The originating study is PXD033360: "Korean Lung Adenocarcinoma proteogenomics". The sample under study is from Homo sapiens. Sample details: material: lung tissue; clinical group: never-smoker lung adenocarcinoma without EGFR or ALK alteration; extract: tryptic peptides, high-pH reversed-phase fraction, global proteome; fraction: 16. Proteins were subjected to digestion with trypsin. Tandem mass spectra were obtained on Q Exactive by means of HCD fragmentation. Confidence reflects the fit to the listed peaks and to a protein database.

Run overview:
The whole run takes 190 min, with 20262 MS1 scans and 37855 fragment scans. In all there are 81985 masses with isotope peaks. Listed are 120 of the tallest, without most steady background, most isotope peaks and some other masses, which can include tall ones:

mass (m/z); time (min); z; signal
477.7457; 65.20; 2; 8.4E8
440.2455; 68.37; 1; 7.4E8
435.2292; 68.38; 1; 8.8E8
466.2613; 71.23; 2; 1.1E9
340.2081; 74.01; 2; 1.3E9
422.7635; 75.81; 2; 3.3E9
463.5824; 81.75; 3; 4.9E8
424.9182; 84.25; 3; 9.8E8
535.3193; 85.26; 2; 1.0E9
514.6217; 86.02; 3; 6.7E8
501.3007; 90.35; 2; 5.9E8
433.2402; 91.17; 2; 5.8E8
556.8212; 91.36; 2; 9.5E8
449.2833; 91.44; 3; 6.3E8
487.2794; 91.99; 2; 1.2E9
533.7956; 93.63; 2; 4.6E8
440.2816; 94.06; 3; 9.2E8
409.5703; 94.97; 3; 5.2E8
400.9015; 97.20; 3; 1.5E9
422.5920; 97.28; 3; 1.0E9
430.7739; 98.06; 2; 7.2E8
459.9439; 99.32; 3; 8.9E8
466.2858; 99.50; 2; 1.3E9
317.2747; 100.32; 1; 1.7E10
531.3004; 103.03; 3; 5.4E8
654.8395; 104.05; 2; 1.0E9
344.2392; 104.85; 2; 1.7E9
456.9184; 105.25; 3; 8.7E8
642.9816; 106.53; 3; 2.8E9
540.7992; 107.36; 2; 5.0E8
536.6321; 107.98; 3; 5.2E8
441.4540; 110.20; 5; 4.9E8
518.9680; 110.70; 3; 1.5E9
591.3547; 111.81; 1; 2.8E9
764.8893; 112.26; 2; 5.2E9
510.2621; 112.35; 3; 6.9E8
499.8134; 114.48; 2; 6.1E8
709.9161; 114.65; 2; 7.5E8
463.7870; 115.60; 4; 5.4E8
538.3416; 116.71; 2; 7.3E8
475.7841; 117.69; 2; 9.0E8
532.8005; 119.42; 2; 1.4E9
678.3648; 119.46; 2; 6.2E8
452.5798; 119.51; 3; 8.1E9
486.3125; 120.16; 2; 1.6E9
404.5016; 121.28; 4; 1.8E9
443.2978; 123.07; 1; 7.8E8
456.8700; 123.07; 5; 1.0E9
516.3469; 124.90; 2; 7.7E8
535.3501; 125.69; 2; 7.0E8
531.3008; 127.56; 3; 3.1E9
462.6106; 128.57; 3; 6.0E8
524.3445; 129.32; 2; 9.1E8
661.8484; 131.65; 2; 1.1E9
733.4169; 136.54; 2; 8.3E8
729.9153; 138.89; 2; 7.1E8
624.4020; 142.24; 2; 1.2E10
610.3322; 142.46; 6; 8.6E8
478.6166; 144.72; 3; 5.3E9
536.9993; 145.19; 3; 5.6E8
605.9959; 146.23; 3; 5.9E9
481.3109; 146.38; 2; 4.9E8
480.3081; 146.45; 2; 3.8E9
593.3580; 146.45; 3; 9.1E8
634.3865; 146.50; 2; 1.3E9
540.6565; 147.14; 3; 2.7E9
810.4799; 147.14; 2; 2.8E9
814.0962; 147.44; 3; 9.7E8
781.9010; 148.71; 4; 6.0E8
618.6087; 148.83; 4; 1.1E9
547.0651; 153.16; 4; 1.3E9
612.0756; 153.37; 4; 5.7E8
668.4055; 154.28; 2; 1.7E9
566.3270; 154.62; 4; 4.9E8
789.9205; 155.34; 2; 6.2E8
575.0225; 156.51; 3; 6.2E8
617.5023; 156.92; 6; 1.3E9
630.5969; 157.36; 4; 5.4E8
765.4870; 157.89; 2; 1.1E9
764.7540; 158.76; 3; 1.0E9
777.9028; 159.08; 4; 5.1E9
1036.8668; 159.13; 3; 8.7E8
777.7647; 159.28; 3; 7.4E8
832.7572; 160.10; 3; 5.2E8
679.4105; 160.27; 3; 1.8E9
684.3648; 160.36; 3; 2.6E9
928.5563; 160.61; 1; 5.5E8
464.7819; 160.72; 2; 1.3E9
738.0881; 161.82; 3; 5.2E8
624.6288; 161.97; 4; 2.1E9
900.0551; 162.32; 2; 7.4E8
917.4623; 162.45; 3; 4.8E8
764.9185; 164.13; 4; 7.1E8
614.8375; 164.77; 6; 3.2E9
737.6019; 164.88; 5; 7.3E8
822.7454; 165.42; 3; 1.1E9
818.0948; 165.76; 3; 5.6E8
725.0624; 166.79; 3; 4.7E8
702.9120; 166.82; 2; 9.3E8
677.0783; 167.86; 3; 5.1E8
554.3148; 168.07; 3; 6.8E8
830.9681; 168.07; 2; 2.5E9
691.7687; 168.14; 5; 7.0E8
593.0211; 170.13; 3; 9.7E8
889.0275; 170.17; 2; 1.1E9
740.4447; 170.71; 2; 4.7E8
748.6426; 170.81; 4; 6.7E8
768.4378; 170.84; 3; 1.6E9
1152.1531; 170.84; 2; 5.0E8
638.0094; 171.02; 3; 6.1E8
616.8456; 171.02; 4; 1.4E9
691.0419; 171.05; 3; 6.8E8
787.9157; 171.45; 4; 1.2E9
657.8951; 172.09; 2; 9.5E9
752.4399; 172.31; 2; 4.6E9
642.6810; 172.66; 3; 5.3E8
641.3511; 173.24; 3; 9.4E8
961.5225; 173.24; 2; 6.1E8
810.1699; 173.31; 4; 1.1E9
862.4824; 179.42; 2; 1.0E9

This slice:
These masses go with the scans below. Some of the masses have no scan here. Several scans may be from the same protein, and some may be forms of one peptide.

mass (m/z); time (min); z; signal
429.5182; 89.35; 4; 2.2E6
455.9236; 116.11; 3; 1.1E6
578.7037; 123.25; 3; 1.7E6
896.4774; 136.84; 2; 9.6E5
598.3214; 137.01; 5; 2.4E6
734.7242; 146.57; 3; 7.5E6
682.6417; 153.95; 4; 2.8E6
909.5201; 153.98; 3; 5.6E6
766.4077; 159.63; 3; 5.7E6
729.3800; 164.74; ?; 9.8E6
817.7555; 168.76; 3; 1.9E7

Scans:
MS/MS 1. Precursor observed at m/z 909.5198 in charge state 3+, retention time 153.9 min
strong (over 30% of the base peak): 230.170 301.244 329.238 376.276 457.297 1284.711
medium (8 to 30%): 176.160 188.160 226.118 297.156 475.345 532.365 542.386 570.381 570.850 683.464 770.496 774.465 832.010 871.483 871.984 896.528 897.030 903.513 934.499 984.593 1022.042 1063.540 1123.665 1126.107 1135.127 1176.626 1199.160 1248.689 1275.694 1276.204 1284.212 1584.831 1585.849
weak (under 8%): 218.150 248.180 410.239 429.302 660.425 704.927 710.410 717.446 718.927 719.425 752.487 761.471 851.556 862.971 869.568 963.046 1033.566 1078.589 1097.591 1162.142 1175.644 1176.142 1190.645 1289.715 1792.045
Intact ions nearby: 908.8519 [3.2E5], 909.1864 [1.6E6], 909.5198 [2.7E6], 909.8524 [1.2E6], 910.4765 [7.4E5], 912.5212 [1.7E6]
Fragment assignments: 376.28 (y1 +K(+229.16)) | 475.35 (y2 +V) | 532.37 (y3 +G) | 660.43 (y4 +Q) | 717.45 (y5 +G) | 774.47 (y6 +G) | 934.50 (y7 +C(+57.02)) | 1063.54 (y8 +E) | 1176.63 (y9 +I) | 1289.72 (y10 +L) | 1585.85 (y13 +PQA) | 871.48 (y14^2+ +R) | 1022.04 (y17^2+ +SVD) | 1078.59 (y18^2+ +L) | 1135.13 (y19^2+ +L) | 1199.16 (y20^2+ +Q) | 329.24 (b1 +(+229.16)-V) | 457.30 (b2 +Q) | 570.38 (b3 +L) | 683.46 (b4 +L) | 770.50 (b5 +S) | 869.57 (b6 +V) | 984.59 (b7 +D) | 570.85 (b8^2+ +R) | 718.93 (b11^2+ +PQA) | 832.01 (b13^2+ +LI) | 1792.05 (b14 +E) | 896.53 (b14^2+) | 1033.57 (b17^2+ +C(+57.02)GG) | 1097.59 (b18^2+ +Q) | 1126.11 (b19^2+ +G) | 1175.64 (b20^2+ +V) | 862.97 (y14-NH3^2+) | 1190.65 (y20-NH3^2+) | 752.49 (b5-H2O) | 851.56 (b6-H2O) | 1123.67 (b8-NH3) | 710.41 (b11-NH3^2+) | 301.24 (a1) | 429.30 (a2) | 542.39 (a3) | 903.51 (p-NH3^3+) | 226.12 (int(PQ)) | 297.16 (int(PQA)) | 410.24 (int(PQAL)) | 230.17 (cleaved tag) | 719.43 (b11^2+ iso1) | 871.98 (y14^2+ iso1) | 897.03 (b14^2+ iso1) | 1176.14 (b20^2+ iso1)
Likeliest peptide: (+229.16)-VQLLSVDRPQALIEC(+57.02)GGQGVK(+229.16) selected as M+1
Est. probability: 0.99

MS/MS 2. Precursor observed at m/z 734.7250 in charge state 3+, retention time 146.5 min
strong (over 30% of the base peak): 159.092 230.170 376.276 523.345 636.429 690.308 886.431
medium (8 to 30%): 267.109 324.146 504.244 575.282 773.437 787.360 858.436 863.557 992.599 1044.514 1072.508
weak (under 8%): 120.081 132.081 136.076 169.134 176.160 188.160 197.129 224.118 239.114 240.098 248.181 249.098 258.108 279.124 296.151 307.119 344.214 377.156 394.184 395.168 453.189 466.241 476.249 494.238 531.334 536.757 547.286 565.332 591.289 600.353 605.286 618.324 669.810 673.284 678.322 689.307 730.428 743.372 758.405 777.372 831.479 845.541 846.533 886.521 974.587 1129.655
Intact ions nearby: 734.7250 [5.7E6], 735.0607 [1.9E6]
Fragment assignments: 376.28 (y1 +K(+229.16)) | 523.35 (y2 +F) | 636.43 (y3 +I) | 863.56 (y5 +QV) | 992.60 (y6 +E) | 1129.66 (y7 +H) | 565.33 (y7^2+) | 344.21 (b1 +(+229.16)-N) | 504.24 (b2 +C(+57.02)) | 575.28 (b3 +A) | 690.31 (b4 +D) | 787.36 (b5 +P) | 886.43 (b6 +V) | 1072.51 (b7 +W) | 605.29 (b8^2+ +H) | 669.81 (b9^2+ +E) | 846.53 (y5-NH3) | 974.59 (y6-H2O) | 673.28 (b4-NH3) | 476.25 (a2) | 547.29 (a3) | 858.44 (a6) | 1044.51 (a7) | 169.13 (int(PV-CO)) | 197.13 (int(PV)) | 239.11 (int(HE-CO)) | 240.10 (int(EQ-H2O)) | 249.10 (int(HE-H2O)) | 258.11 (int(EQ)) | 267.11 (int(HE)) | 296.15 (int(WH-CO)) | 324.15 (int(WH)) | 377.16 (int(HEQ-H2O)) | 395.17 (int(HEQ)) | 453.19 (int(WHE)) | 494.24 (int(HEQV)) | 777.37 (int(PVWHEQ)) | 120.08 (imm F) | 159.09 (imm W) | 230.17 (cleaved tag)
Likeliest peptide: (+229.16)-NC(+57.02)ADPVWHEQVIFK(+229.16) selected as M+1
Est. probability: 0.99

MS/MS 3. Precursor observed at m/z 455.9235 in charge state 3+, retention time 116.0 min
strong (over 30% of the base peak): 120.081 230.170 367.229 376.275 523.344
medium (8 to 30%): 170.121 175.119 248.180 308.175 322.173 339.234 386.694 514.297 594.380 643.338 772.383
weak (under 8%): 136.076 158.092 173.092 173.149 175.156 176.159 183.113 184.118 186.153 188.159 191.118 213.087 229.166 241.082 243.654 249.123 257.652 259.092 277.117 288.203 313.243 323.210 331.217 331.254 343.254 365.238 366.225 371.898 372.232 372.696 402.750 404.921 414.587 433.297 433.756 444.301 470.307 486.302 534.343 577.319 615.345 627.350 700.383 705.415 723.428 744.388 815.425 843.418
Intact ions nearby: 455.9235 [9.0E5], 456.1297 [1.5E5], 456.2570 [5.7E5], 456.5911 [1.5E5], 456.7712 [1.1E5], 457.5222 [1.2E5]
Fragment assignments: 376.28 (y1 +K(+229.16)) | 523.34 (y2 +F) | 594.38 (y3 +A) | 723.43 (y4 +E) | 367.23 (b1 +(+229.16)-H) | 184.12 (b1^2+) | 514.30 (b2 +F) | 257.65 (b2^2+) | 643.34 (b3 +E) | 322.17 (b3^2+) | 772.38 (b4 +E) | 386.69 (b4^2+) | 843.42 (b5 +A) | 705.42 (y4-H2O) | 339.23 (a1) | 486.30 (a2) | 615.35 (a3) | 744.39 (a4) | 815.43 (a5) | 241.08 (int(EE-H2O)) | 249.12 (int(FE-CO)) | 259.09 (int(EE)) | 277.12 (int(FE)) | 120.08 (imm F) | 230.17 (cleaved tag)
Likeliest peptide: (+229.16)-HFEEAFK(+229.16)
Est. probability: 0.99

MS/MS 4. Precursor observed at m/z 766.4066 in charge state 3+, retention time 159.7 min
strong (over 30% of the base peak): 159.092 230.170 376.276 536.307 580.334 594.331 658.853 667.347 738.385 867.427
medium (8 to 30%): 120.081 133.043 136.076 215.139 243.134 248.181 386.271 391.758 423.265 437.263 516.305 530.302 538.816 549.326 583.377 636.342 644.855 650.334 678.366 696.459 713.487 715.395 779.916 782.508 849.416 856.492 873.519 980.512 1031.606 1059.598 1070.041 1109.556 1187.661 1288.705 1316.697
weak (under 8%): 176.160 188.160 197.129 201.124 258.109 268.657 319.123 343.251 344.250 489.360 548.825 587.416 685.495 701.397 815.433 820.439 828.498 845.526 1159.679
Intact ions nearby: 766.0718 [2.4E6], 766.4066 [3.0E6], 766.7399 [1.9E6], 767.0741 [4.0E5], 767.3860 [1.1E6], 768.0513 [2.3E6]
Fragment assignments: 376.28 (y1 +K(+229.16)) | 536.31 (y2 +C(+57.02)) | 268.66 (y2^2+) | 667.35 (y3 +M) | 738.39 (y4 +A) | 867.43 (y5 +E) | 980.51 (y6 +L) | 1109.56 (y7 +E) | 386.27 (b1 +(+229.16)-R) | 713.49 (b4 +LTL) | 873.52 (b5 +C(+57.02)) | 437.26 (b5^2+) | 1059.60 (b6 +W) | 530.30 (b6^2+) | 1187.66 (b7 +Q) | 594.33 (b7^2+) | 1316.70 (b8 +E) | 658.85 (b8^2+) | 715.40 (b9^2+ +L) | 779.92 (b10^2+ +E) | 815.43 (b11^2+ +A) | 849.42 (y5-H2O) | 583.38 (b3-NH3) | 696.46 (b4-NH3) | 856.49 (b5-NH3) | 650.33 (b8-NH3^2+) | 685.50 (a4) | 845.53 (a5) | 1031.61 (a6) | 1288.71 (a8) | 197.13 (int(LT-H2O)) | 215.14 (int(LT)) | 243.13 (int(EL)) | 258.11 (int(QE)) | 133.04 (imm C(cam)) | 159.09 (imm W) | 230.17 (cleaved tag)
Likeliest peptide: (+229.16)-RLTLC(+57.02)WQELEAMC(+57.02)K(+229.16) selected as M+1
Est. probability: 0.99

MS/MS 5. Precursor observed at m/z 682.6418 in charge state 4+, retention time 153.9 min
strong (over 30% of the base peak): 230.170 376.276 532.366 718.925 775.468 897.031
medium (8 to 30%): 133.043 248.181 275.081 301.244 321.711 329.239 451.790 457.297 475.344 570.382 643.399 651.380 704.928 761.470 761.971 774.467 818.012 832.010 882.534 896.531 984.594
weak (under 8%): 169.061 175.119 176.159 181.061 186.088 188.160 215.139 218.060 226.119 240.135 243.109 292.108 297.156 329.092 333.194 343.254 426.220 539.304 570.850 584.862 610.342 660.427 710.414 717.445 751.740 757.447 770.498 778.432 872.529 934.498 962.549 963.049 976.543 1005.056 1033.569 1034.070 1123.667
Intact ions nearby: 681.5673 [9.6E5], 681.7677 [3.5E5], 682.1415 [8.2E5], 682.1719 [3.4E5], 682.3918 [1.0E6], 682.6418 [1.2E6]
Fragment assignments: 376.28 (y1 +K(+229.16)) | 475.34 (y2 +V) | 532.37 (y3 +G) | 660.43 (y4 +Q) | 717.45 (y5 +G) | 774.47 (y6 +G) | 934.50 (y7 +C(+57.02)) | 329.24 (b1 +(+229.16)-V) | 457.30 (b2 +Q) | 570.38 (b3 +L) | 770.50 (b5 +LS) | 984.59 (b7 +VD) | 570.85 (b8^2+ +R) | 718.93 (b11^2+ +PQA) | 775.47 (b12^2+ +L) | 832.01 (b13^2+ +I) | 896.53 (b14^2+ +E) | 976.54 (b15^2+ +C(+57.02)) | 1005.06 (b16^2+ +G) | 1033.57 (b17^2+ +G) | 643.40 (y4-NH3) | 757.45 (y6-NH3) | 1123.67 (b8-NH3) | 710.41 (b11-NH3^2+) | 301.24 (a1) | 186.09 (int(GQ)) | 218.06 (int(C(+57.02)G)) | 226.12 (int(PQ)) | 243.11 (int(GGQ)) | 275.08 (int(C(+57.02)GG)) | 297.16 (int(PQA)) | 133.04 (imm C(cam)) | 230.17 (cleaved tag) | 897.03 (b14^2+ iso1) | 1034.07 (b17^2+ iso1)
Likeliest peptide: (+229.16)-VQLLSVDRPQALIEC(+57.02)GGQGVK(+229.16) selected as M+2
Est. probability: 0.99

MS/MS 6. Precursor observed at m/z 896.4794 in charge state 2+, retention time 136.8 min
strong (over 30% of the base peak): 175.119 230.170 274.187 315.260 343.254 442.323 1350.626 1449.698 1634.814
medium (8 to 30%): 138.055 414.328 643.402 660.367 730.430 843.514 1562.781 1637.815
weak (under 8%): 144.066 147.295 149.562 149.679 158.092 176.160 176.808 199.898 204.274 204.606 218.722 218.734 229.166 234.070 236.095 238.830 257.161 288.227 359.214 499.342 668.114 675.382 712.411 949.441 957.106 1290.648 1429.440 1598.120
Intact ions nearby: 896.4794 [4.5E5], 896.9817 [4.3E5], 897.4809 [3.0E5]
Fragment assignments: 175.12 (y1 +R) | 274.19 (y2 +V) | 660.37 (y6) | 949.44 (y8 +C(+57.02)E) | 1350.63 (y13) | 1449.70 (y14 +V) | 343.25 (b1 +(+229.16)-L) | 442.32 (b2 +V) | 499.34 (b3 +G) | 643.40 (b5 +GS) | 730.43 (b6 +S) | 843.51 (b7 +I) | 1290.65 (b11) | 158.09 (y1-NH3) | 257.16 (y2-NH3) | 315.26 (a1) | 414.33 (a2) | 230.17 (cleaved tag)
Likeliest peptide: (+229.16)-LVGGSSIC(+57.02)EGTVEVR
Est. probability: 0.99

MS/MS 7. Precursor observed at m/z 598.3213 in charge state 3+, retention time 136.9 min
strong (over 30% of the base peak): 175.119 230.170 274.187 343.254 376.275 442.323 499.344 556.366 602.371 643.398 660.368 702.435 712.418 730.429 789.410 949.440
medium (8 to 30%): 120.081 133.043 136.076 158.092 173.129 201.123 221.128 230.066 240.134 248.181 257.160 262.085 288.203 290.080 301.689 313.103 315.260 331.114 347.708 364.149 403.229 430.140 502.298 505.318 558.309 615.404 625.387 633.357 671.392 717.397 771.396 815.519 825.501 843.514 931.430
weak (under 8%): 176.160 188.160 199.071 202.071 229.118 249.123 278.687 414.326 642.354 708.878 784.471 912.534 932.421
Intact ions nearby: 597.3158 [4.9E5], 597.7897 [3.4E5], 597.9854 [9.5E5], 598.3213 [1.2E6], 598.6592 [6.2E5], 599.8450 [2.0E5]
Fragment assignments: 175.12 (y1 +R) | 274.19 (y2 +V) | 403.23 (y3 +E) | 502.30 (y4 +V) | 660.37 (y6 +GT) | 789.41 (y7 +E) | 949.44 (y8 +C(+57.02)) | 343.25 (b1 +(+229.16)-L) | 442.32 (b2 +V) | 499.34 (b3 +G) | 556.37 (b4 +G) | 643.40 (b5 +S) | 730.43 (b6 +S) | 843.51 (b7 +I) | 158.09 (y1-NH3) | 257.16 (y2-NH3) | 642.35 (y6-H2O) | 771.40 (y7-H2O) | 931.43 (y8-H2O) | 932.42 (y8-NH3) | 625.39 (b5-H2O) | 712.42 (b6-H2O) | 825.50 (b7-H2O) | 315.26 (a1) | 414.33 (a2) | 615.40 (a5) | 702.44 (a6) | 815.52 (a7) | 173.13 (int(SI-CO)) | 201.12 (int(SI)) | 229.12 (int(VE)) | 262.09 (int(C(+57.02)E-CO)) | 290.08 (int(C(+57.02)E)) | 133.04 (imm C(cam)) | 230.17 (cleaved tag)
Likeliest peptide: (+229.16)-LVGGSSIC(+57.02)EGTVEVR selected as M+1
Est. probability: 0.99

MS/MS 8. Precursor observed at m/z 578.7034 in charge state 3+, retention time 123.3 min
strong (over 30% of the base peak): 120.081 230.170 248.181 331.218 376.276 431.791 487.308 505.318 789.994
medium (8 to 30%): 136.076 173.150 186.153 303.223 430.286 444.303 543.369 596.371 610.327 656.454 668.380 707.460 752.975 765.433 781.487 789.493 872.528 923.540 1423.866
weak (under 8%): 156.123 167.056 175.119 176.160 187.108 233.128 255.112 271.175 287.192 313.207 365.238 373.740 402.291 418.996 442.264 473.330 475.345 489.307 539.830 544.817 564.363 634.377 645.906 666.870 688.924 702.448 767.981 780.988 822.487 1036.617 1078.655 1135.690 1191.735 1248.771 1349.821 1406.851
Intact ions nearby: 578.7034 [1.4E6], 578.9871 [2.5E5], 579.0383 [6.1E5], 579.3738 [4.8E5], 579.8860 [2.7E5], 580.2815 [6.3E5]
Fragment assignments: 376.28 (y1 +K(+229.16)) | 505.32 (y2 +E) | 431.79 (y3^2+ +K(+229.16)) | 489.31 (y4^2+ +D) | 1078.66 (y5 +T) | 539.83 (y5^2+) | 1191.74 (y6 +I) | 596.37 (y6^2+) | 645.91 (y7^2+ +V) | 702.45 (y8^2+ +L) | 331.22 (b1 +(+229.16)-T) | 444.30 (b2 +L) | 543.37 (b3 +V) | 656.45 (b4 +I) | 872.53 (b6 +TD) | 487.31 (y2-H2O) | 303.22 (a1) | 230.17 (cleaved tag)
Likeliest peptide: (+229.16)-TLVITDK(+229.16)EK(+229.16)
Est. probability: 0.99

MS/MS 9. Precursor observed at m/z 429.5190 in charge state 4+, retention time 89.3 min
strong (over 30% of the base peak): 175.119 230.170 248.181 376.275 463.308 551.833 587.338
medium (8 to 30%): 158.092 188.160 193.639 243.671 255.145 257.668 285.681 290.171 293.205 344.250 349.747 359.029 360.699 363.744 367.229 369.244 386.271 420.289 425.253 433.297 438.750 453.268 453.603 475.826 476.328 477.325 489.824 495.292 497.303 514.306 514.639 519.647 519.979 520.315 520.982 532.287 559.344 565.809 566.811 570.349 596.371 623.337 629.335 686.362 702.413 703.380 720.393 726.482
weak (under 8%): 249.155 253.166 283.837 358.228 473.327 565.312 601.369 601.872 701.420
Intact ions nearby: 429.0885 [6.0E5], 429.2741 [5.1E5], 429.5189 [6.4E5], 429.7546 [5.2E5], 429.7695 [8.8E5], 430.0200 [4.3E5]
Fragment assignments: 376.28 (y1 +K(+229.16)) | 463.31 (y2 +S) | 623.34 (y3 +C(+57.02)) | 720.39 (y4 +P) | 360.70 (y4^2+) | 438.75 (y5^2+ +R) | 495.29 (y6^2+ +I) | 551.83 (y7^2+ +L) | 601.37 (y8^2+ +V) | 386.27 (b1 +(+229.16)-R) | 193.64 (b1^2+) | 257.67 (b2^2+ +Q) | 726.48 (b4 +VL) | 363.74 (b4^2+) | 420.29 (b5^2+ +I) | 497.30 (b2-NH3) | 249.16 (b2-NH3^2+) | 596.37 (b3-NH3) | 489.82 (b6-NH3^2+) | 230.17 (cleaved tag)
Likeliest peptide: (+229.16)-RQVLIRPC(+57.02)SK(+229.16)
Est. probability: 0.99

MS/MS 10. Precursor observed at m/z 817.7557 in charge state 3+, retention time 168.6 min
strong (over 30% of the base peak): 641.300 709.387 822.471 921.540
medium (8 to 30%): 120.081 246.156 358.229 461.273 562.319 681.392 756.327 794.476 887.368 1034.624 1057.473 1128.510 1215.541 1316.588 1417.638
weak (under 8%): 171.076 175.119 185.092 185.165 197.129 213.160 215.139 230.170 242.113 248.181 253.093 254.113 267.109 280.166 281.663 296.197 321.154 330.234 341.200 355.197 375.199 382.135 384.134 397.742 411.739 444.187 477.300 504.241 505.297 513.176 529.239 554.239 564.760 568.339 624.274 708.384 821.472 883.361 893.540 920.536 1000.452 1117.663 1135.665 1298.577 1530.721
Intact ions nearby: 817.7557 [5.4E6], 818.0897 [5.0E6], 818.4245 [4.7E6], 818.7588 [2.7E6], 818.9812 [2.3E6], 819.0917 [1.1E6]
Fragment assignments: 175.12 (y1 +R) | 246.16 (y2 +A) | 375.20 (y3 +E) | 504.24 (y4 +E) | 641.30 (y5 +H) | 321.15 (y5^2+) | 756.33 (y6 +D) | 887.37 (y7 +M) | 444.19 (y7^2+) | 1000.45 (y8 +I) | 1057.47 (y9 +G) | 529.24 (y9^2+) | 1128.51 (y10 +A) | 564.76 (y10^2+) | 1215.54 (y11 +S) | 1316.59 (y12 +T) | 1417.64 (y13 +T) | 1530.72 (y14 +L) | 358.23 (b1 +(+229.16)-Q) | 505.30 (b2 +F) | 562.32 (b3 +G) | 709.39 (b4 +F) | 822.47 (b5 +I) | 921.54 (b6 +V) | 1034.62 (b7 +L) | 1135.67 (b8 +T) | 624.27 (y5-NH3) | 1298.58 (y12-H2O) | 1117.66 (b8-H2O) | 330.23 (a1) | 477.30 (a2) | 681.39 (a4) | 794.48 (a5) | 893.54 (a6) | 185.17 (int(IV-CO)) | 197.13 (int(LT-H2O)) | 213.16 (int(IV)) | 215.14 (int(LT)) | 253.09 (int(DH)) | 267.11 (int(HE)) | 382.14 (int(DHE)) | 384.13 (int(MDH)) | 513.18 (int(MDHE)) | 120.08 (imm F) | 230.17 (cleaved tag)
Likeliest peptide: (+229.16)-QFGFIVLTTSAGIMDHEEAR
Est. probability: 0.99

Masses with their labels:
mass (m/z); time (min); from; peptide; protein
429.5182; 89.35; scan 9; (+229.16)-RQVLIRPC(+57.02)SK(+229.16); RPS15A
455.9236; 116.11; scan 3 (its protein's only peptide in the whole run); (+229.16)-HFEEAFK(+229.16); NVL (rests on one peptide)
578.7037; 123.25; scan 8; (+229.16)-TLVITDK(+229.16)EK(+229.16); RPL38
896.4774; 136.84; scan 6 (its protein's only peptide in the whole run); (+229.16)-LVGGSSIC(+57.02)EGTVEVR; CD5 (rests on one peptide)
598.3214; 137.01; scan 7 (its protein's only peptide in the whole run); (+229.16)-LVGGSSIC(+57.02)EGTVEVR selected as M+1; CD5 (rests on one peptide)
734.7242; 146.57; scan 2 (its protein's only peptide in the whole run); (+229.16)-NC(+57.02)ADPVWHEQVIFK(+229.16) selected as M+1; FER1L6 (rests on one peptide)
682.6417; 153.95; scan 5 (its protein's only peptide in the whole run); (+229.16)-VQLLSVDRPQALIEC(+57.02)GGQGVK(+229.16) selected as M+2; FER1L6 (rests on one peptide)
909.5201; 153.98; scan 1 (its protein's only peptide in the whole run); (+229.16)-VQLLSVDRPQALIEC(+57.02)GGQGVK(+229.16) selected as M+1; FER1L6 (rests on one peptide)
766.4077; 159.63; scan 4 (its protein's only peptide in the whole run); (+229.16)-RLTLC(+57.02)WQELEAMC(+57.02)K(+229.16) selected as M+1; FER1L6 (rests on one peptide)
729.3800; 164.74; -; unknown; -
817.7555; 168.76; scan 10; (+229.16)-QFGFIVLTTSAGIMDHEEAR; RPS15A

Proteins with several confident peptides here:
- Scans 1, 2, 4 and 5: 3 peptides of Fer-1-like protein 6 (FER1L6, Q2WGJ9). These scans cover residues 298-311, 663-676 and 1007-1027 of its 1857 residues.
- Scans 9 and 10: 2 peptides of Small ribosomal subunit protein uS8 (RPS15A, P62244). These scans cover residues 23-32 and 98-117 of its 130 residues.